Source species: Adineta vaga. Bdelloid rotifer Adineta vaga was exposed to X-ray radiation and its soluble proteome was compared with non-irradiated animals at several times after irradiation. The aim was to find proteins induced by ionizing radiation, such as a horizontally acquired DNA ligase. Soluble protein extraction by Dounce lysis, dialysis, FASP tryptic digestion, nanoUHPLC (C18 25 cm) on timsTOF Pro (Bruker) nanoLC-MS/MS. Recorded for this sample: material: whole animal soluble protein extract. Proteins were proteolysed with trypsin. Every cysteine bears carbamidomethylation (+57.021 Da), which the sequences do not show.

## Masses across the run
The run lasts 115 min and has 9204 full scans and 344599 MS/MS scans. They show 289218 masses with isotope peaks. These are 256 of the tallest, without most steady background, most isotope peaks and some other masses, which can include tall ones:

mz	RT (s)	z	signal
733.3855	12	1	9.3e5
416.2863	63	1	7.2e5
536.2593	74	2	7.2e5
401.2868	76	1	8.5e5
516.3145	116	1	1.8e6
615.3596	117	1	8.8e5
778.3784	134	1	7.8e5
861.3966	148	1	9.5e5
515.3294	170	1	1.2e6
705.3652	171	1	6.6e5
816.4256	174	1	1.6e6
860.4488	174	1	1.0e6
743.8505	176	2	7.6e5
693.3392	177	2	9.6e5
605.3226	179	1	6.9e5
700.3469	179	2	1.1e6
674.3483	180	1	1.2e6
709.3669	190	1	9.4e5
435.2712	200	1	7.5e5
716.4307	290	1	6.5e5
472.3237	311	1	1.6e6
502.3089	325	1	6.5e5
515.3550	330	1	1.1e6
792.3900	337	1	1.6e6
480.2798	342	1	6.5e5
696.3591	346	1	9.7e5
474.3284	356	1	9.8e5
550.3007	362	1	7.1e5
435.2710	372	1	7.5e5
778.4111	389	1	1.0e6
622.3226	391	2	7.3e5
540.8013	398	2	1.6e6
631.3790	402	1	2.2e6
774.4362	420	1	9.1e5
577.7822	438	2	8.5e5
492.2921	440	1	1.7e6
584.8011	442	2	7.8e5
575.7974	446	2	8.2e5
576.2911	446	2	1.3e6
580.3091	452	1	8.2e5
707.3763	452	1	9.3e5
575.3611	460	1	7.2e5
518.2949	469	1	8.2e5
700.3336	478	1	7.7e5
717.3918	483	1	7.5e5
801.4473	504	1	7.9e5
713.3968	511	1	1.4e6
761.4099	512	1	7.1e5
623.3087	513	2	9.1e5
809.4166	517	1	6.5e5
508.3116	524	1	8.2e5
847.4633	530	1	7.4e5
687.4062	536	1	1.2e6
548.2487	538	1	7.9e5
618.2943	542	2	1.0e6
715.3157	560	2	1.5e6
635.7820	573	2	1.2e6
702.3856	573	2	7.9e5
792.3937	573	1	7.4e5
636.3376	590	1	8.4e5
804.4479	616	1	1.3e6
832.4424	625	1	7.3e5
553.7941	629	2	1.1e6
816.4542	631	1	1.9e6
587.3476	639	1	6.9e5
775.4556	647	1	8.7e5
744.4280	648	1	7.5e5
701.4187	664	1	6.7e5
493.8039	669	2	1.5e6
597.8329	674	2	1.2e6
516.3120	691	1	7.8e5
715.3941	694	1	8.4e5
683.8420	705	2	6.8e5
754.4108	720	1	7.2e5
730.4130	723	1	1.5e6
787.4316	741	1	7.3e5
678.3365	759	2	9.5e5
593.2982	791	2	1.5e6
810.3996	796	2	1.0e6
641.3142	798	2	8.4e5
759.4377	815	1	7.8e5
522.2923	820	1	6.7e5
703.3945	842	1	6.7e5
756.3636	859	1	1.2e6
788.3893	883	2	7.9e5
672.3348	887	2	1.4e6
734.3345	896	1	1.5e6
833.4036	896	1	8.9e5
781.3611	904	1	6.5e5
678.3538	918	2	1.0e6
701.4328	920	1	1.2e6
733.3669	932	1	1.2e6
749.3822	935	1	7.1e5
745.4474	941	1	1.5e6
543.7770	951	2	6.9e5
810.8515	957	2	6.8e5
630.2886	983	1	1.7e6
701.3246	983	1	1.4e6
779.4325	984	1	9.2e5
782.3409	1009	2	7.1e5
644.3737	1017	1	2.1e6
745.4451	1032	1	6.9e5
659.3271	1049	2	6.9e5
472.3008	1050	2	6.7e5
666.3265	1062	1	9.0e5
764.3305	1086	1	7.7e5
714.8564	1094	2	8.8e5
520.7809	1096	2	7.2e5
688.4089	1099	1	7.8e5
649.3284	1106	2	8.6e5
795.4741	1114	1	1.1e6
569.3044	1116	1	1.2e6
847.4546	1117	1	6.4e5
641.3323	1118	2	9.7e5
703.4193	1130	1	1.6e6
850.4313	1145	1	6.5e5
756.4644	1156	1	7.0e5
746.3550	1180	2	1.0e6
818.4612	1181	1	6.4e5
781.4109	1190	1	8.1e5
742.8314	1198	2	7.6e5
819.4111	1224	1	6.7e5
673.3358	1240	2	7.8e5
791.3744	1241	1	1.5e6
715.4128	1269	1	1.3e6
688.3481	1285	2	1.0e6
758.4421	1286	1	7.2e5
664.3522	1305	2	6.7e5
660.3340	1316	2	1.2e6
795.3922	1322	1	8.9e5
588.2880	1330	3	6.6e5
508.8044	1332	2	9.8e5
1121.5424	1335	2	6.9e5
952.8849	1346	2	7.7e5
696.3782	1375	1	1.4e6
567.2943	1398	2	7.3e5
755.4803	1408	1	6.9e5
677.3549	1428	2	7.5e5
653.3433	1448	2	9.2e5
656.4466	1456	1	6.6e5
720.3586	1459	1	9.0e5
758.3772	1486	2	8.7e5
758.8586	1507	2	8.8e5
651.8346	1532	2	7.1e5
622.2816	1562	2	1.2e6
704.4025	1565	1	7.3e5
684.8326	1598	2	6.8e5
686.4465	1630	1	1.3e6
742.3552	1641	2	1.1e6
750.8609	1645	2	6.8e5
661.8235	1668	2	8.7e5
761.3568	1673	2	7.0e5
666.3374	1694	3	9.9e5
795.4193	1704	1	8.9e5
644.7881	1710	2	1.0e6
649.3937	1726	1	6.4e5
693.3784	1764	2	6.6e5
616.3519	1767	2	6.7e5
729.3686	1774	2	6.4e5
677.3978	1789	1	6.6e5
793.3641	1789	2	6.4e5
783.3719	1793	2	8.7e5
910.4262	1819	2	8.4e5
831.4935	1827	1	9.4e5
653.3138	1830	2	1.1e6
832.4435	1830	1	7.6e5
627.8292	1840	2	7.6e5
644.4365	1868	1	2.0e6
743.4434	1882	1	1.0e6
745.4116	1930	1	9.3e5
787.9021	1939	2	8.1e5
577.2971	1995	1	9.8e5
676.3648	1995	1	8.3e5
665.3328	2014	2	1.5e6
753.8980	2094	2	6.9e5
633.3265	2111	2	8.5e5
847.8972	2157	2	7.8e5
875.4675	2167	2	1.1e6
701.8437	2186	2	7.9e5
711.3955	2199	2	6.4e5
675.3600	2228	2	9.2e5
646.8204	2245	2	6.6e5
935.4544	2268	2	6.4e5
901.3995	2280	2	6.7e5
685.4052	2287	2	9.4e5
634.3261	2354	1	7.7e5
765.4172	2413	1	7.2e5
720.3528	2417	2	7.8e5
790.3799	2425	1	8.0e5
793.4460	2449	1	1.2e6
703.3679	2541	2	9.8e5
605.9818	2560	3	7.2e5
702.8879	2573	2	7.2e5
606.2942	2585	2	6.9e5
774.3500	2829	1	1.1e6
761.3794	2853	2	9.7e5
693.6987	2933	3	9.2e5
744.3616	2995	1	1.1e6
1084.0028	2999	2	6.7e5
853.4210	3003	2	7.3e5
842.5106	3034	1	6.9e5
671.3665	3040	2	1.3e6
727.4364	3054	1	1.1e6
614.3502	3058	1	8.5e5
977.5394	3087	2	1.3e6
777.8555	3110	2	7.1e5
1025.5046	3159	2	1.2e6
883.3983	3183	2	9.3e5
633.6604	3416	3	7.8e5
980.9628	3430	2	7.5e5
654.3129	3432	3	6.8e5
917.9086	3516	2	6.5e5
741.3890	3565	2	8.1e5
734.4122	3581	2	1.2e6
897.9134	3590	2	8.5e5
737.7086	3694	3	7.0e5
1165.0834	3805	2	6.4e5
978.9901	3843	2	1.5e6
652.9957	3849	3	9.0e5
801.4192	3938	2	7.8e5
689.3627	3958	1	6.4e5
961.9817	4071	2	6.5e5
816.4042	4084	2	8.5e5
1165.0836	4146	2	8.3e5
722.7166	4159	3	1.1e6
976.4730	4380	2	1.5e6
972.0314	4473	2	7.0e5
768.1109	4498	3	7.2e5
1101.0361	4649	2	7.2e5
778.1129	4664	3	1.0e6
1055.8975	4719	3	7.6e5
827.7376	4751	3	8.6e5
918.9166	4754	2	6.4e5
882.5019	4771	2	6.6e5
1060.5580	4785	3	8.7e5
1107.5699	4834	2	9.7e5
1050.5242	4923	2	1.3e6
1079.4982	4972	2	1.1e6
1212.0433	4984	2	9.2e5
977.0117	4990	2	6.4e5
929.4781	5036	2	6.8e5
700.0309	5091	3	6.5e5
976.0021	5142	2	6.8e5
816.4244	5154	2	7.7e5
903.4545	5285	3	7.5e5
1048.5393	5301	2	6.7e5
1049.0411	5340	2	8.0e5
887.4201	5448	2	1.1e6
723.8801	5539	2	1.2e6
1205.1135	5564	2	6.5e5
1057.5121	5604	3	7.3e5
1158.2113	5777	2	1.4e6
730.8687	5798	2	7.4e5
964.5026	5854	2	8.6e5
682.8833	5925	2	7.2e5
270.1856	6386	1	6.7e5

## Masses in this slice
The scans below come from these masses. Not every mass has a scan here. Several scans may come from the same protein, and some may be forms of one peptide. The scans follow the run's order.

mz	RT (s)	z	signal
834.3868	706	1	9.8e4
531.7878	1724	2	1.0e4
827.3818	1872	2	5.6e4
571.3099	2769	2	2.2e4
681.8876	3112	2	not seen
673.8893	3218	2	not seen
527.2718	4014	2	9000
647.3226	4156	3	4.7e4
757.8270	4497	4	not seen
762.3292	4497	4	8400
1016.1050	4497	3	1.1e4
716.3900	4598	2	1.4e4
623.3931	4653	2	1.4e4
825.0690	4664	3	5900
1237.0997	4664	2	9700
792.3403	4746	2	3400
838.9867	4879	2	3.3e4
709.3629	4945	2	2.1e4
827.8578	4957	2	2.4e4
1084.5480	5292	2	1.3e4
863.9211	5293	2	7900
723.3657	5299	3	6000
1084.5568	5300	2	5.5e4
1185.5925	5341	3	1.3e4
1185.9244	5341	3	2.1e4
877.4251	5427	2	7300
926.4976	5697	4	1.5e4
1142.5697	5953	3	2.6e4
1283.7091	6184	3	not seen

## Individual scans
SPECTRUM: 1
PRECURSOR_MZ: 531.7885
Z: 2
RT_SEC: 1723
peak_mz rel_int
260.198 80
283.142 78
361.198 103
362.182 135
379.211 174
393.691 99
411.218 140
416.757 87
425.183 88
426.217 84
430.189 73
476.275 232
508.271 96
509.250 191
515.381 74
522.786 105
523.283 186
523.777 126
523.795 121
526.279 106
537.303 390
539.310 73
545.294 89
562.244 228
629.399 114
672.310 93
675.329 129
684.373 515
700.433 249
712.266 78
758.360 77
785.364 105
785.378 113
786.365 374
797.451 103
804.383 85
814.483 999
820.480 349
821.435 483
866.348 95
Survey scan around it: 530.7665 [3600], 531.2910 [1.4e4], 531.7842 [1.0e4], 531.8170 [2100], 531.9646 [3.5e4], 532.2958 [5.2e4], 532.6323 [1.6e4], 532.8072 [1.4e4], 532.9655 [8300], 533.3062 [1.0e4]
Assignment: QIHFYNIK [98%]
From: Protein transport protein Sec24C (XAT740_LOCUS9332, A0A814BGC8, Adineta ricciae)
Labelled peaks: 684.373 [y5], 821.435 [y6], 537.303 [y4], 786.365 [b6-NH3], 562.244 [internal-HFYN], 509.250 [b4-NH3], 523.283 [p-NH3^2], 379.211 [b3], 411.218 [y6^2], 362.182 [b3-NH3], 785.378 [b6-H2O], 526.279 [b4], 522.786 [p-H2O^2], 361.198 [b3-H2O], 508.271 [b4-H2O], 672.310 [b5-NH3], 425.183 [internal-FYN], 260.198 [y2]

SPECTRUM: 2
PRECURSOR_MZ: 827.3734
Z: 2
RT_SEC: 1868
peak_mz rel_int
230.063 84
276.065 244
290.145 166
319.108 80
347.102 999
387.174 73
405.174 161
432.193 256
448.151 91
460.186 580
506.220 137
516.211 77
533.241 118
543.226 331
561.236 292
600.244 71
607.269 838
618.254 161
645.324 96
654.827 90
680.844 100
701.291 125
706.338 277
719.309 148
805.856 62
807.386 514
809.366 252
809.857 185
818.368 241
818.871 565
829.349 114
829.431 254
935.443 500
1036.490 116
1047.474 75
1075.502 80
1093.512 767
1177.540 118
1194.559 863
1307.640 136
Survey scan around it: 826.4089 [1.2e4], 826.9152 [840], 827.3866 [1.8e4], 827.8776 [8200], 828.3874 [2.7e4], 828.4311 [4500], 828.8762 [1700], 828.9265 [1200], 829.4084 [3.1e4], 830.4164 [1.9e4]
Assignment: CDALTGTQTVTTDDR [99%]
From: a variant or close relative of Protein transport protein Sec24C (XAT740_LOCUS9332, A0A814BGC8, Adineta ricciae)
Labelled peaks: 347.102 [b3], 1194.559 [y11], 607.269 [y5], 1093.512 [y10], 460.186 [b4], 807.386 [y7], 935.443 [y8], 543.226 [b5-H2O], 561.236 [b5], 706.338 [y6], 432.193 [a4], 276.065 [b2], 818.368 [p-H2O^2], 290.145 [y2], 618.254 [b6], 405.174 [y3], 719.309 [b7], 506.220 [y4], 1307.640 [y12], 701.291 [b7-H2O], 1177.540 [y11-NH3], 533.241 [a5], 1036.490 [y9], 829.349 [b8-H2O], 680.844 [y13-H2O^2], 645.324 [y12-H2O^2], 319.108 [a3], 1075.502 [y10-H2O], 1047.474 [b10], 600.244 [b6-H2O]

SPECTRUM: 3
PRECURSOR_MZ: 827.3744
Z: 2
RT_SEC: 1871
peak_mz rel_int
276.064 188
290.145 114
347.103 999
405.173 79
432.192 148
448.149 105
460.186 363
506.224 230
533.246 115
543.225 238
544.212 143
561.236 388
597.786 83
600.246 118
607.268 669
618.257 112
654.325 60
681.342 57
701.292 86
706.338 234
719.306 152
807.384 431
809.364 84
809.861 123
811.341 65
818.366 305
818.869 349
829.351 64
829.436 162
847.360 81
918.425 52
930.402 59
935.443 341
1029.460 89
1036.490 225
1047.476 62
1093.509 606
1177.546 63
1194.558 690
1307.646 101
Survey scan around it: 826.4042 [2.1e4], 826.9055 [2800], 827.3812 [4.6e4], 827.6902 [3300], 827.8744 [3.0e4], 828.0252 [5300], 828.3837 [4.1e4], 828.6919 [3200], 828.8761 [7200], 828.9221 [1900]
Same precursor as scan 2 and at about the same time. Shared peaks include scan 2's y5, y6, y7, y8, y9, y10, y11 and y12.
Assignment: CDALTGTQTVTTDDR [99%]
From: a variant or close relative of Protein transport protein Sec24C (XAT740_LOCUS9332, A0A814BGC8, Adineta ricciae)
Labelled peaks: 347.103 [b3], 1194.558 [y11], 607.268 [y5], 1093.509 [y10], 807.384 [y7], 561.236 [b5], 460.186 [b4], 818.869 [p-NH3^2], 935.443 [y8], 818.366 [p-H2O^2], 543.225 [b5-H2O], 706.338 [y6], 506.224 [y4], 1036.490 [y9], 276.064 [b2], 719.306 [b7], 432.192 [a4], 600.246 [b6-H2O], 290.145 [y2], 618.257 [b6], 1307.646 [y12], 1029.460 [b10-H2O], 701.292 [b7-H2O], 597.786 [y11^2], 847.360 [b8], 405.173 [y3], 829.351 [b8-H2O], 1177.546 [y11-NH3], 1047.476 [b10], 654.325 [y12^2], 930.402 [b9-H2O], 918.425 [y8-NH3]

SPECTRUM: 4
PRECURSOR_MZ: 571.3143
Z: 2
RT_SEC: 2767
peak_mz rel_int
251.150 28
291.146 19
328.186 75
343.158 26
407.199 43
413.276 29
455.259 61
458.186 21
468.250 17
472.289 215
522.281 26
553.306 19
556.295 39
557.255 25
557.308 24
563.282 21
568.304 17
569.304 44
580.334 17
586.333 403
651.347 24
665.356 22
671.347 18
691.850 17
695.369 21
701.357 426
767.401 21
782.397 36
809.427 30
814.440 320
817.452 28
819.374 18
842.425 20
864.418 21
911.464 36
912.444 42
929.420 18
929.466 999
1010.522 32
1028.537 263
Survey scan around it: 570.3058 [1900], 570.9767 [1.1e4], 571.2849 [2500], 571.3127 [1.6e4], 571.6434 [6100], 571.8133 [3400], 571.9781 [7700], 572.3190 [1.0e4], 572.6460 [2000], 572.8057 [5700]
Assignment: IVDLDNPISR [99%]
From: Protein transport protein Sec24C (XAT740_LOCUS9332, A0A814BGC8, Adineta ricciae)
Labelled peaks: 929.466 [y8], 701.357 [y6], 586.333 [y5], 814.440 [y7], 1028.537 [y9], 472.289 [y4], 328.186 [b3], 455.259 [y4-NH3], 569.304 [y5-NH3], 912.444 [y8-NH3], 556.295 [b5], 911.464 [y8-H2O], 1010.522 [y9-H2O], 343.158 [internal-LDN], 458.186 [internal-DLDN]

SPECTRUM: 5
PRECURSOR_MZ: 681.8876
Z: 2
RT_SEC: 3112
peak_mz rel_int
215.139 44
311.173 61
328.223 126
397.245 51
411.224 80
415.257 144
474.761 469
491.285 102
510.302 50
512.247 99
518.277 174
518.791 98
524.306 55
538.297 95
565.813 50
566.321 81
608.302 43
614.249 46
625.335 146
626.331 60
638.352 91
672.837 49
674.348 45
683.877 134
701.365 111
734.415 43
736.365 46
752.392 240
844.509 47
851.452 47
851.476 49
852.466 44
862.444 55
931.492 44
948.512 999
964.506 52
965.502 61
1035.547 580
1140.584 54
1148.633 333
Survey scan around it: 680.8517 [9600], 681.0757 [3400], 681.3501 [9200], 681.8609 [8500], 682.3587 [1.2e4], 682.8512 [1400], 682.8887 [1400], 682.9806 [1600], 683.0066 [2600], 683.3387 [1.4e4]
Assignment: TLLSPVNNIYTK [99%]
From: a variant or close relative of Protein transport protein Sec24C (XAT740_LOCUS9332, A0A814BGC8, Adineta ricciae)
Labelled peaks: 948.512 [y8], 1035.547 [y9], 474.761 [y8^2], 1148.633 [y10], 752.392 [y6], 518.277 [y9^2], 415.257 [b4], 328.223 [b3], 701.365 [internal-PVNNIY], 538.297 [internal-PVNNI], 638.352 [y5], 411.224 [y3], 311.173 [internal-PVN], 524.306 [y4], 397.245 [b4-H2O], 565.813 [y10-H2O^2], 215.139 [b2], 931.492 [y8-NH3]

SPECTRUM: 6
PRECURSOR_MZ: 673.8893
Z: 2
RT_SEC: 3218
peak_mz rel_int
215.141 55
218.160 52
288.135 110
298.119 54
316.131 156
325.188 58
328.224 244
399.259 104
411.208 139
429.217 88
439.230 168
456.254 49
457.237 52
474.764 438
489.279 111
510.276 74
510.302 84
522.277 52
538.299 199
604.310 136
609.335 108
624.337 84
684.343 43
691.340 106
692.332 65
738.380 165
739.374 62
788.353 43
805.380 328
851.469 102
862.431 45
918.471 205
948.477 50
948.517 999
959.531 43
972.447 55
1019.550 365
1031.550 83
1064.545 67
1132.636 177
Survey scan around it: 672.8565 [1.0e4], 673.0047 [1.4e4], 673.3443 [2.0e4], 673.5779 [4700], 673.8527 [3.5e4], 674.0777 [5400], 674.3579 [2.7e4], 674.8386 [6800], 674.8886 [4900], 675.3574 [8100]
Assignment: TLLAPINNVYTK [99%]
From: Protein transport protein Sec24C (XAT740_LOCUS9332, A0A814BGC8, Adineta ricciae)
Labelled peaks: 948.517 [y8], 474.764 [y8^2], 1019.550 [y9], 328.224 [b3], 538.299 [internal-PINNV], 1132.636 [y10], 439.230 [internal-PINN], 738.380 [y6], 399.259 [b4], 851.469 [y7], 624.337 [y5], 510.302 [y4], 510.276 [y9^2], 325.188 [internal-PIN], 215.141 [b2]

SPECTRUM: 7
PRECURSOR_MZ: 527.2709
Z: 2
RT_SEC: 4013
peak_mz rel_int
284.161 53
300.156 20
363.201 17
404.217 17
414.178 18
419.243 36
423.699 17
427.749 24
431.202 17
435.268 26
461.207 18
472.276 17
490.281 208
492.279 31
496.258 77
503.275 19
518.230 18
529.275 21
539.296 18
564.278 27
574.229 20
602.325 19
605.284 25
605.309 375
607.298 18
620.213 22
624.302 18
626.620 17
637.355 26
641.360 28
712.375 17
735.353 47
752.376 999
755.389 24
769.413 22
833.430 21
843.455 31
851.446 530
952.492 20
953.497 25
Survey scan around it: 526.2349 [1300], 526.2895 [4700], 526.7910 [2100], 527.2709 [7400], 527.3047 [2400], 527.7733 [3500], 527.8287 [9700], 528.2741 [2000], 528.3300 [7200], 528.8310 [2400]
Assignment: TTVFDALMR [99%]
From: Protein transport protein Sec24C (XAT740_LOCUS9332, A0A814BGC8, Adineta ricciae)
Labelled peaks: 752.376 [y6], 851.446 [y7], 605.309 [y5], 490.281 [y4], 284.161 [b3-H2O], 735.353 [y6-NH3], 419.243 [y3], 833.430 [y7-H2O], 300.156 [internal-DAL], 952.492 [y8]

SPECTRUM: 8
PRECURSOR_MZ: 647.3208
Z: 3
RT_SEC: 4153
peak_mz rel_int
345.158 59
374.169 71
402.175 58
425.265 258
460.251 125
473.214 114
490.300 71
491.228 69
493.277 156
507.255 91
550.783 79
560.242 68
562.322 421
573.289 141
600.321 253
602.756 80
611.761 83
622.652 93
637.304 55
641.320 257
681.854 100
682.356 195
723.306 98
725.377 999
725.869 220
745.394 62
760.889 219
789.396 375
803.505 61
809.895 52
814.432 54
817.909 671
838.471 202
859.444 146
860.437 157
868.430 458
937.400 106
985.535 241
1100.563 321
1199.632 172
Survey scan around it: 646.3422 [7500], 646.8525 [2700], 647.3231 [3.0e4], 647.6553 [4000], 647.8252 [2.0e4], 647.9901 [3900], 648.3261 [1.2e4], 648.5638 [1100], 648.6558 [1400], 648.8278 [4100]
Assignment: GFTGGASYVDFLYHLHR [99%]
From: Protein transport protein Sec24C (XAT740_LOCUS9332, A0A814BGC8, Adineta ricciae)
Labelled peaks: 725.377 [y5], 817.909 [y14^2], 868.430 [y15^2], 562.322 [y4], 789.396 [y13^2], 1100.563 [y8], 425.265 [y3], 641.320 [p-H2O^3], 600.321 [y9^2], 985.535 [y7], 760.889 [y12^2], 838.471 [y6], 1199.632 [y9], 493.277 [y7^2], 473.214 [b6-H2O], 937.400 [b10-H2O], 681.854 [y10^2], 723.306 [b8-H2O], 550.783 [y8^2], 491.228 [b6], 560.242 [b7-H2O], 345.158 [b4-H2O], 402.175 [b5-H2O]

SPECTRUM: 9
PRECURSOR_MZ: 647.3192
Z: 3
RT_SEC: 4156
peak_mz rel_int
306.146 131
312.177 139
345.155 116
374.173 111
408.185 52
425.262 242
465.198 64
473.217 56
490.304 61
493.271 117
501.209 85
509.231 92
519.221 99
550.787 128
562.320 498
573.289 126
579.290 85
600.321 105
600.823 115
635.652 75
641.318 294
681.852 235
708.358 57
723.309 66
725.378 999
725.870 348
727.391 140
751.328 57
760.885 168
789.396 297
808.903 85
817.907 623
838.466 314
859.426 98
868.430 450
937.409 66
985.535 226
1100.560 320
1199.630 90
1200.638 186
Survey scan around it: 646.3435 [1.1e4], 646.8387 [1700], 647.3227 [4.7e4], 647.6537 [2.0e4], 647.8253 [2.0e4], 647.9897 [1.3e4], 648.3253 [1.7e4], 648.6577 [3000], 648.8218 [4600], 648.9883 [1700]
Same precursor as scan 8 and at about the same time. Recurring here: that scan's y8^2, y9, y9^2, y10^2, y12^2, y13^2, y14^2 and y15^2.
Assignment: GFTGGASYVDFLYHLHR [99%]
From: Protein transport protein Sec24C (XAT740_LOCUS9332, A0A814BGC8, Adineta ricciae)
Labelled peaks: 725.378 [y5], 817.907 [y14^2], 562.320 [y4], 868.430 [y15^2], 1100.560 [y8], 838.466 [y6], 789.396 [y13^2], 641.318 [p-H2O^3], 425.262 [y3], 681.852 [y10^2], 985.535 [y7], 760.885 [y12^2], 312.177 [y2], 306.146 [b3], 550.787 [y8^2], 493.271 [y7^2], 345.155 [b4-H2O], 600.823 [y9^2+i], 600.321 [y9^2], 859.426 [y15-H2O^2], 1199.630 [y9], 579.290 [y15^3], 808.903 [y14-H2O^2], 723.309 [b8-H2O], 937.409 [b10-H2O], 465.198 [internal-SYVD], 708.358 [y5-NH3], 473.217 [b6-H2O]

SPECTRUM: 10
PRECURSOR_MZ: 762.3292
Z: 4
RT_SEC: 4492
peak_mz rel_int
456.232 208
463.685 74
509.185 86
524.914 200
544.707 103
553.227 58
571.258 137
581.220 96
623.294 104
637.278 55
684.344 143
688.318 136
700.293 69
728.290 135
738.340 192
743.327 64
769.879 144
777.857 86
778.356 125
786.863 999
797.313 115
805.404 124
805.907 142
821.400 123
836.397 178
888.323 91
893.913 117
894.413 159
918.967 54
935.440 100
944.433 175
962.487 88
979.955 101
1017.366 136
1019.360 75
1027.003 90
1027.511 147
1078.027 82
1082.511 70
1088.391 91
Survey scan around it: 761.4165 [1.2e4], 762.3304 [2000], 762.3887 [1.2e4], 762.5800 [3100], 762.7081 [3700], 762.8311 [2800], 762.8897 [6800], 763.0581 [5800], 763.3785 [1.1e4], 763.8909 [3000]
Assignment: FLCCFCEAATDVPTEYFNHLDHSGR [99%]
From: Protein transport protein Sec24C (XAT740_LOCUS9332, A0A814BGC8, Adineta ricciae)
Labelled peaks: 786.863 [y13^2], 456.232 [y4], 524.914 [y13^3], 738.340 [y12^2], 836.397 [y14^2], 944.433 [y16^2], 894.413 [y15^2+i], 684.344 [y6], 571.258 [y5], 1017.366 [b7], 728.290 [b5], 778.356 [y13-NH3^2], 821.400 [y7], 893.913 [y15^2], 623.294 [y10^2], 979.955 [y17^2], 935.440 [y8], 581.220 [b4], 1088.391 [b8], 888.323 [b6], 777.857 [y13-H2O^2], 1082.511 [y9], 700.293 [a5], 553.227 [a4]

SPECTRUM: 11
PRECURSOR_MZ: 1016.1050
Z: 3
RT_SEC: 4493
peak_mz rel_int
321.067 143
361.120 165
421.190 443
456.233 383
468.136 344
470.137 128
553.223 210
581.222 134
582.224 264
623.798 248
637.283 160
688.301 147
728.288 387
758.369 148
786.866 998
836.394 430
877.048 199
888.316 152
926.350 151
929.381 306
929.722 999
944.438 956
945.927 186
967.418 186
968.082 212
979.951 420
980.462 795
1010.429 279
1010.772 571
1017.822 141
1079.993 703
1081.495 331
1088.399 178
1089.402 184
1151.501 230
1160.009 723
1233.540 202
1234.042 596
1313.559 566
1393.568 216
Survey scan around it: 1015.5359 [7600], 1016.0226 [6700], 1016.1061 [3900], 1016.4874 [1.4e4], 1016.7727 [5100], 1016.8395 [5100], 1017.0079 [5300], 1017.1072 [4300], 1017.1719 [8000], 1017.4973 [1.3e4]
The same neutral mass as scan 10, in a different charge state and at about the same time. The peaks in common include scan 10's b5, b6, b8, y4, y13^2, y14^2, y16^2 and y17^2.
Assignment: FLCCFCEAATDVPTEYFNHLDHSGR [90%]
From: Protein transport protein Sec24C (XAT740_LOCUS9332, A0A814BGC8, Adineta ricciae)
Labelled peaks: 786.866 [y13^2], 944.438 [y16^2], 1160.009 [y20^2], 1079.993 [y19^2], 1010.772 [p-NH3^3+i], 1313.559 [y22^2], 421.190 [b3], 836.394 [y14^2], 979.951 [y17^2], 728.288 [b5], 456.233 [y4], 468.136 [internal-CCF], 929.381 [y23^3], 1010.429 [p-NH3^3], 1151.501 [y20-NH3^2], 1393.568 [y23^2], 553.223 [a4], 1233.540 [y21^2], 1089.402 [b8+i], 1088.399 [b8], 361.120 [internal-CEA], 888.316 [b6], 321.067 [internal-CC], 581.222 [b4]

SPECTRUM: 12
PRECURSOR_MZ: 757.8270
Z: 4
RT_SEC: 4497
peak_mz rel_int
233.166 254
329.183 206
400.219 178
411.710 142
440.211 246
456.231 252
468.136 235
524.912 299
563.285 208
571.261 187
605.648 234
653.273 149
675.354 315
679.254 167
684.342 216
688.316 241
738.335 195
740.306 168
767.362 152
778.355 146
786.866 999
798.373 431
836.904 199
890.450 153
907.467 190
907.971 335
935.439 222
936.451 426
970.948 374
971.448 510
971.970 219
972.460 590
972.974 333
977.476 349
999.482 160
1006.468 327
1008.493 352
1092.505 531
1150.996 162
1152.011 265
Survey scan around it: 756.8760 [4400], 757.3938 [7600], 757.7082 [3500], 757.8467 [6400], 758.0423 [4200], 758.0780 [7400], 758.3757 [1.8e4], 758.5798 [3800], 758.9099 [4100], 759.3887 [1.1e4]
Assignment: FLCCFCEAAT(-18.01)DVPTEYFNHLDHSGR [25%]; or FLCCFCEAATD(-18.01)VPTEYFNHLDHSGR [15%]
Too few site-determining ions to place the modification firmly.
From: Protein transport protein Sec24C (XAT740_LOCUS9332, A0A814BGC8, Adineta ricciae), if the peptide is right
Labelled peaks (top candidate): 786.866 [y13^2], 971.448 [y17^2+i], 970.948 [y17^2], 1006.468 [y18^2], 524.912 [y13^3], 233.166 [a2], 456.231 [y4], 468.136 [internal-CCF], 935.439 [y8], 684.342 [y6], 738.335 [y12^2], 571.261 [y5], 1150.996 [y20^2], 778.355 [y13-NH3^2]

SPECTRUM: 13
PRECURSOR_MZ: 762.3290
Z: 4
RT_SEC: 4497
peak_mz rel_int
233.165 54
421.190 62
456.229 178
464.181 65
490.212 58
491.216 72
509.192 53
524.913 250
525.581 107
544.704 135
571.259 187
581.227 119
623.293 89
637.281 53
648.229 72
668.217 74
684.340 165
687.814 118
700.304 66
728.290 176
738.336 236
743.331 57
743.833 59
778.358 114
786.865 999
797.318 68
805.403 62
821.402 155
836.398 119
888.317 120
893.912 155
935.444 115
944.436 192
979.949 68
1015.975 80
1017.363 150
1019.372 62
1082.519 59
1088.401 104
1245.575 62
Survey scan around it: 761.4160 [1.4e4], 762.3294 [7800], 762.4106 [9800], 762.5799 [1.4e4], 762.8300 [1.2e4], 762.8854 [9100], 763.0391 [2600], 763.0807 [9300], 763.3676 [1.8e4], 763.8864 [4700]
The same precursor as scan 10 and at about the same time. Shared peaks include scan 10's y10^2, y12^2, y13^2, y13^3, y14^2, y15^2, y16^2 and y17^2.
Assignment: FLCCFCEAATDVPTEYFNHLDHSGR [99%]
From: Protein transport protein Sec24C (XAT740_LOCUS9332, A0A814BGC8, Adineta ricciae)
Labelled peaks: 786.865 [y13^2], 524.913 [y13^3], 738.336 [y12^2], 944.436 [y16^2], 571.259 [y5], 456.229 [y4], 728.290 [b5], 684.340 [y6], 821.402 [y7], 893.912 [y15^2], 1017.363 [b7], 888.317 [b6], 581.227 [b4], 836.398 [y14^2], 687.814 [y11^2], 935.444 [y8], 778.358 [y13-NH3^2], 1088.401 [b8], 623.293 [y10^2], 491.216 [internal-PTEY], 979.949 [y17^2], 421.190 [b3], 1245.575 [y10], 1082.519 [y9], 233.165 [a2]

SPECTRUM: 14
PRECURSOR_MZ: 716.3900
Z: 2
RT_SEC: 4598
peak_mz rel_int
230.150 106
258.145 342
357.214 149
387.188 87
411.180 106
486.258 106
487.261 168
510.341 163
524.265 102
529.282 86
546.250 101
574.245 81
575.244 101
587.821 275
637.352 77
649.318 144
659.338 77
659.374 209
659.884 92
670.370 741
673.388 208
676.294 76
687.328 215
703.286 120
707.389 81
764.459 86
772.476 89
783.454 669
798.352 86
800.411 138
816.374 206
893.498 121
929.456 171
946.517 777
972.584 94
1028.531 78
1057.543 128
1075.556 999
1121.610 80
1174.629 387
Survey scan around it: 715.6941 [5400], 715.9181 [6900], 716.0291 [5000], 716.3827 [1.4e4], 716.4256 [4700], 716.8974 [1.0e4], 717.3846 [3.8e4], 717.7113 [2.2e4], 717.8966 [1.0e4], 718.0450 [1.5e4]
Assignment: SGLVEYICHILK [99%]
From: Protein transport protein Sec24C (XAT740_LOCUS9332, A0A814BGC8, Adineta ricciae)
Labelled peaks: 1075.556 [y8], 946.517 [y7], 670.370 [y5], 783.454 [y6], 1174.629 [y9], 258.145 [b3], 587.821 [y9^2], 510.341 [y4], 357.214 [b4], 649.318 [b6], 1057.543 [y8-H2O], 230.150 [a3], 411.180 [internal-ICH], 486.258 [b5], 524.265 [internal-ICHI], 529.282 [y8-H2O^2], 574.245 [internal-YICH]

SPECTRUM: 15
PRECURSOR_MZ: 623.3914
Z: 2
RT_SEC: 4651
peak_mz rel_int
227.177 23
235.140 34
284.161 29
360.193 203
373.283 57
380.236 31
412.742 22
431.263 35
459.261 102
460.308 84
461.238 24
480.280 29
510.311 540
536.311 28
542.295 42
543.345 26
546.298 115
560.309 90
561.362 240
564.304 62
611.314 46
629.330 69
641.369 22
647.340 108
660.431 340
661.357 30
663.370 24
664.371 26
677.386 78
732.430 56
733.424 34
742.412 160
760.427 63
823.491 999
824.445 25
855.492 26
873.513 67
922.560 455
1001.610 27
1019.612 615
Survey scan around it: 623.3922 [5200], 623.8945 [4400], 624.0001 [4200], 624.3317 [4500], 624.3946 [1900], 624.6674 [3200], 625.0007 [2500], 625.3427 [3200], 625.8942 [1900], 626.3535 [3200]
Assignment: LLPVYVTSLIK [95%]
From: a variant or close relative of Protein transport protein Sec24C (XAT740_LOCUS9332, A0A814BGC8, Adineta ricciae)
Labelled peaks: 823.491 [y7], 1019.612 [y9], 510.311 [y9^2], 922.560 [y8], 660.431 [y6], 561.362 [y5], 360.193 [internal-PVY], 647.340 [internal-PVYVTS], 459.261 [internal-PVYV], 560.309 [internal-PVYVT], 460.308 [y4], 873.513 [b8], 373.283 [y3], 1001.610 [y9-H2O], 855.492 [b8-H2O], 543.345 [y5-H2O], 227.177 [b2]

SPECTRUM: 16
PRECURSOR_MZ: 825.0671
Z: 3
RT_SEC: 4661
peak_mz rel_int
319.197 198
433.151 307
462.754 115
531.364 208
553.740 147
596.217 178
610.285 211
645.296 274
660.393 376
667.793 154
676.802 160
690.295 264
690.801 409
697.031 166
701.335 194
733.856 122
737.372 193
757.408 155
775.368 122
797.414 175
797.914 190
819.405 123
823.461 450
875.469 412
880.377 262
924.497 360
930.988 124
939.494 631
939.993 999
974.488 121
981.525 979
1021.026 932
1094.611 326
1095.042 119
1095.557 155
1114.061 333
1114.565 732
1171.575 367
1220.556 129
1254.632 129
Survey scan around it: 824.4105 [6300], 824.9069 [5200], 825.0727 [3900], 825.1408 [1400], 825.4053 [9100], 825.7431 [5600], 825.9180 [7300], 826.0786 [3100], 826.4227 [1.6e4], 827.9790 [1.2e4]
Assignment: MDWYQRPELCLGTYEIVATK [99%]
From: Protein transport protein Sec24C (XAT740_LOCUS9332, A0A814BGC8, Adineta ricciae)
Labelled peaks: 939.993 [y16^2+i], 981.525 [y9], 1021.026 [y17^2], 1114.565 [y18^2+i], 939.494 [y16^2], 823.461 [y7], 875.469 [y15^2], 690.801 [b10^2+i], 660.393 [y6], 1171.575 [y19^2], 924.497 [y8], 1114.061 [y18^2], 1094.611 [y10], 433.151 [b3], 690.295 [b10^2], 880.377 [b6], 610.285 [b9^2], 319.197 [y3], 797.914 [y14^2+i], 596.217 [b4], 797.414 [y14^2], 553.740 [b8^2], 1254.632 [y11], 930.988 [y16-NH3^2], 462.754 [y8^2]

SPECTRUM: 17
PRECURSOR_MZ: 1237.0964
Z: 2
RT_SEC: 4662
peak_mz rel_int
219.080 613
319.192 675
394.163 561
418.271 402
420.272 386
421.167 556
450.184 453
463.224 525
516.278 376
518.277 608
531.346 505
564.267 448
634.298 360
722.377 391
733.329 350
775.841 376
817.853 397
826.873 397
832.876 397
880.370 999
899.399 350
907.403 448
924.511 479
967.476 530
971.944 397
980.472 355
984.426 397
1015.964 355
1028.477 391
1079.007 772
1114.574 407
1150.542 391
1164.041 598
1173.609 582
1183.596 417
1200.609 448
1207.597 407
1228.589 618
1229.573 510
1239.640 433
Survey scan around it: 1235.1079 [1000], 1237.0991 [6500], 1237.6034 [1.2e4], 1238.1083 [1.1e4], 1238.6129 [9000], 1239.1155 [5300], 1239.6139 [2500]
Same neutral mass as scan 16, at another charge and at about the same time. The peaks in common include scan 16's b6, y3 and y8.
Assignment: MDWYQRPELCLGTYEIVATK [90%]
From: Protein transport protein Sec24C (XAT740_LOCUS9332, A0A814BGC8, Adineta ricciae)
Labelled peaks: 880.370 [b6], 319.192 [y3], 1228.589 [p-NH3^2], 219.080 [a2], 1164.041 [b19^2], 394.163 [internal-TYE], 531.346 [y5], 924.511 [y8], 907.403 [b14^2], 418.271 [y4], 971.944 [b15^2], 1028.477 [b16^2]

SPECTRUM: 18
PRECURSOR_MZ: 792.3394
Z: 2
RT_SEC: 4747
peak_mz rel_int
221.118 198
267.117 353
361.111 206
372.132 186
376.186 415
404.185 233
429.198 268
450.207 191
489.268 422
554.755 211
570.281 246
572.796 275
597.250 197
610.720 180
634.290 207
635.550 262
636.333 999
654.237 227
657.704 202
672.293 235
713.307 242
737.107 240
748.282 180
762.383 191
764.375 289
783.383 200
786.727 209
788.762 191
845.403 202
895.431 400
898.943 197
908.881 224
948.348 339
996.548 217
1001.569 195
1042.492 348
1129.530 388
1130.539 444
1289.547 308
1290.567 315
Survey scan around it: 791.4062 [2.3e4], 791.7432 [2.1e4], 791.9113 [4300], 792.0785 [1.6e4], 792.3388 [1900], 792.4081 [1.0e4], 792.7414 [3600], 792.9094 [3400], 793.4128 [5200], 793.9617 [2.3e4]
Assignment: YMCSFMQFIDGGK [99%]
From: Protein transport protein Sec24C (XAT740_LOCUS9332, A0A814BGC8, Adineta ricciae)
Labelled peaks: 636.333 [y6], 1130.539 [y10+i], 489.268 [y5], 376.186 [y4], 895.431 [y8], 1129.530 [y10], 267.117 [a2], 1042.492 [y9], 948.348 [b7], 1289.547 [y11]

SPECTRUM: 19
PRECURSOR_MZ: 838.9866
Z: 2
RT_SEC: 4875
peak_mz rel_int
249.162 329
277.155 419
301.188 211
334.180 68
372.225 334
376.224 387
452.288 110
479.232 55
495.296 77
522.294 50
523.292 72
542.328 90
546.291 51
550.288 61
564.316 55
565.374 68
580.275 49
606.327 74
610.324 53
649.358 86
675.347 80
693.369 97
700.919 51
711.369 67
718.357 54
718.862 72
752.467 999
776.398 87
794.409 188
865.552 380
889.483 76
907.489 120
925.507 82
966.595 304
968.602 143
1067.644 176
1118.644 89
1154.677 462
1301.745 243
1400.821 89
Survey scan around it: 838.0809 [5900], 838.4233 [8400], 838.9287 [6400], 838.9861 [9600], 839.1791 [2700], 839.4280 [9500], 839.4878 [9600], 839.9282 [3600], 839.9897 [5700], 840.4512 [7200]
Assignment: IYVFSTTLPIAVAPGK [99%]
From: a variant or close relative of Protein transport protein Sec24C (XAT740_LOCUS9332, A0A814BGC8, Adineta ricciae)
Labelled peaks: 752.467 [y8], 1154.677 [y12], 277.155 [b2], 376.224 [b3], 865.552 [y9], 372.225 [y4], 249.162 [a2], 966.595 [y10], 1301.745 [y13], 301.188 [y3], 794.409 [b7-H2O], 1067.644 [y11], 907.489 [b8-H2O], 452.288 [internal-PIAVA], 693.369 [b6-H2O], 542.328 [y6], 1400.821 [y14], 925.507 [b8], 495.296 [a4], 523.292 [b4], 711.369 [b6], 610.324 [b5], 700.919 [y14^2]

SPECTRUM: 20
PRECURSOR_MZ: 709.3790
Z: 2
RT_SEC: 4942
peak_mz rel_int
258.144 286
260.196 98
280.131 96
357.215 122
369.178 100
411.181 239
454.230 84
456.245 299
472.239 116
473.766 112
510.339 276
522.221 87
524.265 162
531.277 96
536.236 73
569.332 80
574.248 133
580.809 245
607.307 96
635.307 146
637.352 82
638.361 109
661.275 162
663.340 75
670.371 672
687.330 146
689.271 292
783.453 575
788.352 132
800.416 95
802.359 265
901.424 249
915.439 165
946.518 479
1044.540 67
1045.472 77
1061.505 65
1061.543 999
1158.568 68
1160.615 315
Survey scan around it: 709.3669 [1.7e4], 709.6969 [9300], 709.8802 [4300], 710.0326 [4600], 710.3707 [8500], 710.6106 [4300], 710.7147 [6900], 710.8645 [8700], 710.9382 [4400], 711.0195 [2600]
Assignment: SGLVDYICHILK [99%]
From: a variant or close relative of Protein transport protein Sec24C (XAT740_LOCUS9332, A0A814BGC8, Adineta ricciae)
Labelled peaks: 1061.543 [y8], 670.371 [y5], 783.453 [y6], 946.518 [y7], 1160.615 [y9], 258.144 [b3], 510.339 [y4], 580.809 [y9^2], 411.181 [internal-ICH], 524.265 [internal-ICHI], 635.307 [b6], 574.248 [internal-YICH], 357.215 [b4], 472.239 [b5], 473.766 [y7^2], 260.196 [y2], 531.277 [y8^2], 607.307 [a6], 454.230 [b5-H2O], 637.352 [y10^2], 1045.472 [b9], 1158.568 [b10]

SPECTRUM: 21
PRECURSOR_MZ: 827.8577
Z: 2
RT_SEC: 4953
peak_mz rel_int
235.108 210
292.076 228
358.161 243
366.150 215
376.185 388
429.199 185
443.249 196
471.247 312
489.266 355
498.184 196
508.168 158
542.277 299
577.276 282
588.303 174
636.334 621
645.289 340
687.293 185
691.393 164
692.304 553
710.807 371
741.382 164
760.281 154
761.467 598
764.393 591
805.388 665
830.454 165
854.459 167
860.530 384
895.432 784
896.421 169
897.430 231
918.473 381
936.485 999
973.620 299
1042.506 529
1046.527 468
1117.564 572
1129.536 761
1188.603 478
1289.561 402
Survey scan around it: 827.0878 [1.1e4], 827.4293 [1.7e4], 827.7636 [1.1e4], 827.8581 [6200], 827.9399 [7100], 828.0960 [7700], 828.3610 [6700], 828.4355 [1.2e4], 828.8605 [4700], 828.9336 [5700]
Compared with scan 18, the neutral mass is about 71.04 Da heavier. Recurring here: scan 18's y4, y5, y6, y8, y9, y10 and y11.
Assignment: AYMCSFMQFIDGGK [99%]
From: Protein transport protein Sec24C (XAT740_LOCUS9332, A0A814BGC8, Adineta ricciae)
Labelled peaks: 895.432 [y8], 1129.536 [y10], 636.334 [y6], 764.393 [y7], 1042.506 [y9], 1289.561 [y11], 376.185 [y4], 710.807 [y12^2], 489.266 [y5], 645.289 [y11^2], 471.247 [y5-H2O], 292.076 [internal-MC], 366.150 [b3], 235.108 [b2], 508.168 [b4-H2O], 760.281 [b6]

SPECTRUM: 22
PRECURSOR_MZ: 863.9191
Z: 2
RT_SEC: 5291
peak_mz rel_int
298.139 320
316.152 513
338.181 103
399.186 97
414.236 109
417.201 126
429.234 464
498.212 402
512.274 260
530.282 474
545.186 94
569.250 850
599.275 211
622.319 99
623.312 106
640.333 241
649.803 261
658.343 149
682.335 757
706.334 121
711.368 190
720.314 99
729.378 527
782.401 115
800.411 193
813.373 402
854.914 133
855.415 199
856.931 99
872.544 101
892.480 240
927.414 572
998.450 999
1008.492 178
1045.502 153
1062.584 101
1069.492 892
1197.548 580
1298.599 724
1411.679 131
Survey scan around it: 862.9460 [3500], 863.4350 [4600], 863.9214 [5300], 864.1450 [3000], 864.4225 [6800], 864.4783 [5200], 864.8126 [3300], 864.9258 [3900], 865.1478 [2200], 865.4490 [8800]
Assignment: DSIITQAANMLACYR [99%]
From: a variant or close relative of Protein transport protein Sec24C (XAT740_LOCUS9332, A0A814BGC8, Adineta ricciae)
Labelled peaks: 998.450 [y8], 1069.492 [y9], 569.250 [y4], 682.335 [y5], 1298.599 [y11], 1197.548 [y10], 927.414 [y7], 729.378 [b7], 316.152 [b3], 530.282 [b5], 429.234 [b4], 498.212 [y3], 813.373 [y6], 298.139 [b3-H2O], 649.803 [y11^2], 512.274 [b5-H2O], 640.333 [b6-H2O], 599.275 [y10^2], 855.415 [p-H2O^2+i], 800.411 [b8], 711.368 [b7-H2O], 1045.502 [b10], 658.343 [b6], 854.914 [p-H2O^2], 1411.679 [y12], 782.401 [b8-H2O], 414.236 [internal-ITQA], 338.181 [y2]

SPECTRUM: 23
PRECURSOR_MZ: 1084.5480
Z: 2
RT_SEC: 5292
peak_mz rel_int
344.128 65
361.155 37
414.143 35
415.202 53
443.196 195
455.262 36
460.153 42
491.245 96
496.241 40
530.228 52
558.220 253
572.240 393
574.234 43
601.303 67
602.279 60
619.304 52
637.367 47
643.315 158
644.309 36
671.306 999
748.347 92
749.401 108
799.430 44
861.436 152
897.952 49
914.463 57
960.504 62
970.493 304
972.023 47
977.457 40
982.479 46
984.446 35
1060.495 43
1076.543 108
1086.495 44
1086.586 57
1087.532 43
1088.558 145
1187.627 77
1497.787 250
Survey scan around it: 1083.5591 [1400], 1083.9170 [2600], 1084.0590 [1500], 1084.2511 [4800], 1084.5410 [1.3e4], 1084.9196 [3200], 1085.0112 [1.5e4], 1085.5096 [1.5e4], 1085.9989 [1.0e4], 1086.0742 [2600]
Assignment: IDPDMVPNVVQVLEQSQEK [99%]
From: Protein transport protein Sec24C (XAT740_LOCUS9332, A0A814BGC8, Adineta ricciae)
Labelled peaks: 671.306 [b6], 572.240 [b5], 970.493 [y17^2], 1497.787 [y13], 443.196 [internal-PDMV], 643.315 [a6], 861.436 [y7], 1088.558 [y9], 749.401 [y13^2], 491.245 [y4], 748.347 [y6], 1187.627 [y10], 344.128 [internal-PDM], 960.504 [y8], 602.279 [y5-NH3], 619.304 [y5], 637.367 [internal-PNVVQV]

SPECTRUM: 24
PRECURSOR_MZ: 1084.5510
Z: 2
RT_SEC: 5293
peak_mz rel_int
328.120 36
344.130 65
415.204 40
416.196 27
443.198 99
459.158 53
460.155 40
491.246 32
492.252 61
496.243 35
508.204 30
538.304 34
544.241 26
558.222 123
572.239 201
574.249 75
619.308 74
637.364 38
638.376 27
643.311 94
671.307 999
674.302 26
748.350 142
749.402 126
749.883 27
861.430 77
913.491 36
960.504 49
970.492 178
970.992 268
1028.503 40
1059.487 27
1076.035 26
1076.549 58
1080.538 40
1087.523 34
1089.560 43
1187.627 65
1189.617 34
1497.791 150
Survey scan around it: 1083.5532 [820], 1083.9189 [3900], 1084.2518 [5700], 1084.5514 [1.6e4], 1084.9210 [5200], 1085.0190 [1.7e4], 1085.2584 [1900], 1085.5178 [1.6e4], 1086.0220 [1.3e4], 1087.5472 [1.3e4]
Same precursor as scan 23 and at about the same time. Recurring here: scan 23's y5, y6, y7, y8, y10, y13, y13^2 and y17^2.
Assignment: IDPDMVPNVVQVLEQSQEK [99%]
From: Protein transport protein Sec24C (XAT740_LOCUS9332, A0A814BGC8, Adineta ricciae)
Labelled peaks: 671.307 [b6], 970.992 [y17^2+i], 572.239 [b5], 970.492 [y17^2], 1497.791 [y13], 748.350 [y6], 749.402 [y13^2], 443.198 [internal-PDMV], 643.311 [a6], 861.430 [y7], 619.308 [y5], 344.130 [internal-PDM], 1187.627 [y10], 459.158 [internal-DPDM], 960.504 [y8], 1080.538 [b10], 637.364 [internal-PNVVQV], 491.246 [y4], 1076.035 [p-NH3^2], 544.241 [a5]

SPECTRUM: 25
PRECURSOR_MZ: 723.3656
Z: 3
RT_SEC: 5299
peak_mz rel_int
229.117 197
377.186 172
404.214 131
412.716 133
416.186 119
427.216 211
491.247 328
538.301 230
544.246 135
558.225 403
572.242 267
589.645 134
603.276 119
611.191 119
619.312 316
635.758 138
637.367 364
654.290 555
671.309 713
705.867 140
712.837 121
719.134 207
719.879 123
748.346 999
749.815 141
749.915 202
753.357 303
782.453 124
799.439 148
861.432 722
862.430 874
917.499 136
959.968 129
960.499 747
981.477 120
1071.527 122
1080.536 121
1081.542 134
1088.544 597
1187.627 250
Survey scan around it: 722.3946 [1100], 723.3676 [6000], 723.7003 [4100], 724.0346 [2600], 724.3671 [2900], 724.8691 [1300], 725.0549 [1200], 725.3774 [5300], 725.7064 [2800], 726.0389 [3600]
Same neutral mass as scan 23, at another charge and at about the same time. Shared peaks include that scan's b6, y4, y5, y6, y7, y8, y9 and y10.
Assignment: IDPDMVPNVVQVLEQSQEK [99%]
From: Protein transport protein Sec24C (XAT740_LOCUS9332, A0A814BGC8, Adineta ricciae)
Labelled peaks: 748.346 [y6], 960.499 [y8], 861.432 [y7], 671.309 [b6], 1088.544 [y9], 654.290 [internal-PDMVPN], 637.367 [internal-PNVVQV], 491.247 [y4], 619.312 [y5], 572.242 [b5], 1187.627 [y10], 538.301 [internal-PNVVQ], 229.117 [b2], 544.246 [a5], 1081.542 [b10+i], 404.214 [y3], 1071.527 [y9-NH3], 1080.536 [b10], 981.477 [b9]

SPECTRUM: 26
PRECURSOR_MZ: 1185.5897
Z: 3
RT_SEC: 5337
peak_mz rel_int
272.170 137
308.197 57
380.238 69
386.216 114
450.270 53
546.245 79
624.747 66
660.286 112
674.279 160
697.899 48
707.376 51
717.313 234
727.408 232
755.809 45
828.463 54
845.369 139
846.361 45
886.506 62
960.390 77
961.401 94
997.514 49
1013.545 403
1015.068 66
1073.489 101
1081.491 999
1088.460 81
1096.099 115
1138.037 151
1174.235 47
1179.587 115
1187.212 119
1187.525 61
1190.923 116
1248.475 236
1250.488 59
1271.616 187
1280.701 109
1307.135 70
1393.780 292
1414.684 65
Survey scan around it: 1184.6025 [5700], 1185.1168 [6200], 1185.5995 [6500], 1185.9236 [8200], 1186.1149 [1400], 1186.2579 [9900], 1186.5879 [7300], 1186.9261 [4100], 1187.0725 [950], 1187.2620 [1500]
Assignment: IQQPFITNAPGLLPPLVATDFVCQDQ(+0.98)GSCNPR [40%]; or IQQPFITNAPGLLPPLVATDFVCQ(+0.98)DQGSCNPR [40%]
Too few site-determining ions to place the modification firmly.
From: Protein transport protein Sec24C (XAT740_LOCUS9332, A0A814BGC8, Adineta ricciae), if the peptide is right
Labelled peaks (top candidate): 1081.491 [y19^2], 1013.545 [b9], 1393.780 [b13], 727.408 [b6], 1271.616 [y23^2], 1138.037 [y20^2], 272.170 [y2], 1179.587 [p-H2O^3], 386.216 [y3], 1280.701 [b12], 546.245 [y4], 1307.135 [y24^2], 1414.684 [y26^2], 308.197 [internal-LPP], 828.463 [b7]

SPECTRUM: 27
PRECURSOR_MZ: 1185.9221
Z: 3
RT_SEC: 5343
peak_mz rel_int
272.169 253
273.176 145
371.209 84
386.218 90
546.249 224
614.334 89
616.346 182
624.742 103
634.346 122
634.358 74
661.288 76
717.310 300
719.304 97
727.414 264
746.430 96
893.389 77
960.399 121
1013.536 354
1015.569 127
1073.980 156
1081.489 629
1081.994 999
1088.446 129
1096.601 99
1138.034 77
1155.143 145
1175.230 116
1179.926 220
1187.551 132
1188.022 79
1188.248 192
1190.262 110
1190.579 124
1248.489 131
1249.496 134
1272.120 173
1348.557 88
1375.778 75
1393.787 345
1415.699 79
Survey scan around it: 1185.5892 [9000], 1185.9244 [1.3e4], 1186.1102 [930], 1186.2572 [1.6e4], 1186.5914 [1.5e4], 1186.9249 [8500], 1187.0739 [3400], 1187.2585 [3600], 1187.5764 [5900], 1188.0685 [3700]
Assignment: IQQPFITNAPGLLPPLVATDFVCQDQ(+0.98)GSCNPR isolated at M+1 [45%]; or IQQPFITNAPGLLPPLVATDFVCQ(+0.98)DQGSCNPR isolated at M+1 [40%]
From: Protein transport protein Sec24C (XAT740_LOCUS9332, A0A814BGC8, Adineta ricciae)
Labelled peaks (top candidate): 1081.994 [y19^2+i], 1081.489 [y19^2], 1013.536 [b9], 1393.787 [b13], 727.414 [b6], 272.169 [y2], 546.249 [y4], 1179.926 [p-NH3^3], 386.218 [y3], 614.334 [b5], 1138.034 [y20^2], 1375.778 [b13-H2O]

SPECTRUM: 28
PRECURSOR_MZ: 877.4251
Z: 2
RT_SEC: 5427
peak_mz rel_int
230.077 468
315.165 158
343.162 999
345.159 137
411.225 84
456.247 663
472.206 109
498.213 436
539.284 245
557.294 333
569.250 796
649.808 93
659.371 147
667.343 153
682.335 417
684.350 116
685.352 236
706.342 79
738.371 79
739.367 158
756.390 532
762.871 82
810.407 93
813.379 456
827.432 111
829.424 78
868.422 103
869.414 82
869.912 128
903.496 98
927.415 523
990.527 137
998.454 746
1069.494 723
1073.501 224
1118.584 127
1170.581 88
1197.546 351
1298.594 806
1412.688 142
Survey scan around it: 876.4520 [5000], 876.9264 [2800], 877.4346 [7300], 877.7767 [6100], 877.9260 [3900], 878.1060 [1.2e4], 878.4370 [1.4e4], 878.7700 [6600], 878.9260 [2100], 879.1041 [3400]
Assignment: DNIITQAANMLACYR [99%]
From: Protein transport protein Sec24C (XAT740_LOCUS9332, A0A814BGC8, Adineta ricciae)
Labelled peaks: 343.162 [b3], 1298.594 [y11], 569.250 [y4], 998.454 [y8], 1069.494 [y9], 456.247 [b4], 756.390 [b7], 927.415 [y7], 230.077 [b2], 813.379 [y6], 498.213 [y3], 682.335 [y5], 1197.546 [y10], 557.294 [b5], 539.284 [b5-H2O], 685.352 [b6], 315.165 [a3], 739.367 [b7-NH3], 667.343 [b6-H2O], 345.159 [internal-LAC], 827.432 [b8], 868.422 [p-H2O^2], 810.407 [b8-NH3], 649.808 [y11^2], 706.342 [y12^2]

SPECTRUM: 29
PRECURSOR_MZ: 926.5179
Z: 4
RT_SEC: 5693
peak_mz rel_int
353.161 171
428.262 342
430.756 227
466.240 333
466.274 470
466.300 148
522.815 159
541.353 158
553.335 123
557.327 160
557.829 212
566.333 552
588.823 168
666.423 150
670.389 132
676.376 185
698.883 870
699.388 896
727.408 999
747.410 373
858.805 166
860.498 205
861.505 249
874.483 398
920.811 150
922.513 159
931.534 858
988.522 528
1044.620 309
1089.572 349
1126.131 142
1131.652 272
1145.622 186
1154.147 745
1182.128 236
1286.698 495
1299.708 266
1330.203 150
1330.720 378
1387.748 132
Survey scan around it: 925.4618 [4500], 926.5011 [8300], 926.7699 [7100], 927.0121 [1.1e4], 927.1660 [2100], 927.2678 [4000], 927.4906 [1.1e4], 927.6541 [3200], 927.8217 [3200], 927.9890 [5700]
Assignment: no confident match

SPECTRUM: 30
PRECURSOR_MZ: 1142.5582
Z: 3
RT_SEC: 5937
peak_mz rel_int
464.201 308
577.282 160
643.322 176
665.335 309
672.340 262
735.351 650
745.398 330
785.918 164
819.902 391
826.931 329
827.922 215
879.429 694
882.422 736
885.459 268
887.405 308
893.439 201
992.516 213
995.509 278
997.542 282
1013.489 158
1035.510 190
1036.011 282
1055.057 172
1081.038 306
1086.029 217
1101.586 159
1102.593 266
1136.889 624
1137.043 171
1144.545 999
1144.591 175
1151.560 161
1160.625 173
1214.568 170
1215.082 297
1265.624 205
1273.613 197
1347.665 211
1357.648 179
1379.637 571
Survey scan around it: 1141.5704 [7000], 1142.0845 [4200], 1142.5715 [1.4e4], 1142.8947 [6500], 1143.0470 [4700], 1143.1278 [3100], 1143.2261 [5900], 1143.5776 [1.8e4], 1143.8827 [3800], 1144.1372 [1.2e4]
Assignment: TSAGIRPIDFLGNFYMTNATEMIFGTIDSDK [90%]
From: Protein transport protein Sec24C (XAT740_LOCUS9332, A0A814BGC8, Adineta ricciae)
Labelled peaks: 882.422 [y8], 735.351 [y7], 1136.889 [p-NH3^3], 745.398 [b14^2], 826.931 [b15^2], 464.201 [y4], 887.405 [y16^2], 1036.011 [b19^2+i], 995.509 [y9], 1086.029 [b20^2], 1035.510 [b19^2], 577.282 [y5]
Probable second peptide in the scan: YHVSGVIQLPYAEISEPFESWIDVQAGFSR (3+), giving 643.322 [b6], 665.335 [y6], 879.429 [y8], 992.516 [y9], 997.542 [b9], 1265.624 [y11]

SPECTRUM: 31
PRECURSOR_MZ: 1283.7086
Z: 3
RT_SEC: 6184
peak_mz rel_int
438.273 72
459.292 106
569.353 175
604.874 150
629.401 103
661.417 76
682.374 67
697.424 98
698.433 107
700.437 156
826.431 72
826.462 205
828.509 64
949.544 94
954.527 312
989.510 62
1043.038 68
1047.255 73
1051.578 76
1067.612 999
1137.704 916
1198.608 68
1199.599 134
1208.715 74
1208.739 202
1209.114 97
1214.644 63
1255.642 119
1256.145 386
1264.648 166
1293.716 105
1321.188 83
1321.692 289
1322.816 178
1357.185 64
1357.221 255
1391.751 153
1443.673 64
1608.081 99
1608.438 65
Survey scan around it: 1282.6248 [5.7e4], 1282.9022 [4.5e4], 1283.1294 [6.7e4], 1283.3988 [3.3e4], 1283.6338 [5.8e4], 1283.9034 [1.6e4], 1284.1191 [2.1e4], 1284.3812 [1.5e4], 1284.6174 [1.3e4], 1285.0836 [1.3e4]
Assignment: GVINSLLEQIPQTFANTQETETILAPVIQAGIQALK [90%]
From: Protein transport protein Sec24C (XAT740_LOCUS9332, A0A814BGC8, Adineta ricciae)
Labelled peaks: 1067.612 [b10], 1137.704 [y11], 954.527 [b9], 826.462 [b8], 1208.739 [y12], 569.353 [y11^2], 700.437 [y7], 1391.751 [y26^2], 604.874 [y12^2], 459.292 [y4], 629.401 [y6], 697.424 [b7], 661.417 [y13^2], 438.273 [internal-PVIQ]

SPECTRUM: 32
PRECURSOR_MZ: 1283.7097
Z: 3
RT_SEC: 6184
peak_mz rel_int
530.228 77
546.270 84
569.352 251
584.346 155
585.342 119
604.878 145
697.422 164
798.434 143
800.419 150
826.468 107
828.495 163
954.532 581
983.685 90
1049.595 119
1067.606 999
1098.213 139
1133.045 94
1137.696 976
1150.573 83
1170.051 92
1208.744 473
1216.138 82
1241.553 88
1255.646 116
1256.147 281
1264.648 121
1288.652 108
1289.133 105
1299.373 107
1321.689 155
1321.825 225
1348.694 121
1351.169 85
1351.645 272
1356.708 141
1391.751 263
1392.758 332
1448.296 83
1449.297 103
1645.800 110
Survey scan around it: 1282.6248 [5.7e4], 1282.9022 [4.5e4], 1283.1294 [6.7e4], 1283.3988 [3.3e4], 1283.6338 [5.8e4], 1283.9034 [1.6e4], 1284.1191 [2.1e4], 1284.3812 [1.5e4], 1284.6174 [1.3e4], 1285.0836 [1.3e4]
Same precursor as scan 31 and at about the same time. The peaks in common include that scan's b8, b9, b10, y11, y11^2, y12, y12^2 and y26^2.
Assignment: GVINSLLEQIPQTFANTQETETILAPVIQAGIQALK [90%]
From: Protein transport protein Sec24C (XAT740_LOCUS9332, A0A814BGC8, Adineta ricciae)
Labelled peaks: 1067.606 [b10], 1137.696 [y11], 954.532 [b9], 1208.744 [y12], 1391.751 [y26^2], 569.352 [y11^2], 1321.825 [y13], 697.422 [b7], 828.495 [y8], 584.346 [b6], 604.878 [y12^2], 1049.595 [b10-H2O], 826.468 [b8], 1448.296 [y27^2]

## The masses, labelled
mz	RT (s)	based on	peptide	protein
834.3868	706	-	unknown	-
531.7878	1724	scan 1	QIHFYNIK	Protein transport protein Sec24C (A0A814BGC8)
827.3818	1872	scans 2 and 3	CDALTGTQTVTTDDR	a variant or close relative of Protein transport protein Sec24C (A0A814BGC8)
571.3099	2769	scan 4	IVDLDNPISR	Protein transport protein Sec24C (A0A814BGC8)
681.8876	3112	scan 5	TLLSPVNNIYTK	a variant or close relative of Protein transport protein Sec24C (A0A814BGC8)
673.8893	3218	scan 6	TLLAPINNVYTK	Protein transport protein Sec24C (A0A814BGC8)
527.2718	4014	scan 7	TTVFDALMR	Protein transport protein Sec24C (A0A814BGC8)
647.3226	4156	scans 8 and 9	GFTGGASYVDFLYHLHR	Protein transport protein Sec24C (A0A814BGC8)
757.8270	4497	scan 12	FLCCFCEAAT(-18.01)DVPTEYFNHLDHSGR (only a guess)	Protein transport protein Sec24C (A0A814BGC8), if the peptide is right
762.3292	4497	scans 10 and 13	FLCCFCEAATDVPTEYFNHLDHSGR	Protein transport protein Sec24C (A0A814BGC8)
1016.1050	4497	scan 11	FLCCFCEAATDVPTEYFNHLDHSGR	Protein transport protein Sec24C (A0A814BGC8)
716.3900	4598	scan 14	SGLVEYICHILK	Protein transport protein Sec24C (A0A814BGC8)
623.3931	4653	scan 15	LLPVYVTSLIK	a variant or close relative of Protein transport protein Sec24C (A0A814BGC8)
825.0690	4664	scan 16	MDWYQRPELCLGTYEIVATK	Protein transport protein Sec24C (A0A814BGC8)
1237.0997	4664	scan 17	MDWYQRPELCLGTYEIVATK	Protein transport protein Sec24C (A0A814BGC8)
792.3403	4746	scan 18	YMCSFMQFIDGGK	Protein transport protein Sec24C (A0A814BGC8)
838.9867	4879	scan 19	IYVFSTTLPIAVAPGK	a variant or close relative of Protein transport protein Sec24C (A0A814BGC8)
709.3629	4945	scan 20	SGLVDYICHILK	a variant or close relative of Protein transport protein Sec24C (A0A814BGC8)
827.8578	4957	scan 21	AYMCSFMQFIDGGK	Protein transport protein Sec24C (A0A814BGC8)
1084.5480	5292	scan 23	IDPDMVPNVVQVLEQSQEK	Protein transport protein Sec24C (A0A814BGC8)
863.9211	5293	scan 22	DSIITQAANMLACYR	a variant or close relative of Protein transport protein Sec24C (A0A814BGC8)
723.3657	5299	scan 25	IDPDMVPNVVQVLEQSQEK	Protein transport protein Sec24C (A0A814BGC8)
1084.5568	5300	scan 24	IDPDMVPNVVQVLEQSQEK	Protein transport protein Sec24C (A0A814BGC8)
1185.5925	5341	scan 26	IQQPFITNAPGLLPPLVATDFVCQDQ(+0.98)GSCNPR (only a guess)	Protein transport protein Sec24C (A0A814BGC8), if the peptide is right
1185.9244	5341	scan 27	IQQPFITNAPGLLPPLVATDFVCQDQ(+0.98)GSCNPR isolated at M+1 (uncertain)	Protein transport protein Sec24C (A0A814BGC8)
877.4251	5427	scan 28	DNIITQAANMLACYR	Protein transport protein Sec24C (A0A814BGC8)
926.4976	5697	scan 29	unknown	-
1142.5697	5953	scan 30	TSAGIRPIDFLGNFYMTNATEMIFGTIDSDK	Protein transport protein Sec24C (A0A814BGC8)
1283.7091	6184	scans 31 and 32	GVINSLLEQIPQTFANTQETETILAPVIQAGIQALK	Protein transport protein Sec24C (A0A814BGC8)

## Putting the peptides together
- Scans 1, 2, 3, 4, 5, 6, 7, 8, 9, 10, 11, 13, 14, 15, 16, 17, 18, 19, 20, 21, 22, 23, 24, 25, 27, 28, 30, 31 and 32: 21 peptides of Protein transport protein Sec24C (XAT740_LOCUS9332, A0A814BGC8, Adineta ricciae) or of its close relatives. Scans 12 and 26 may belong here too.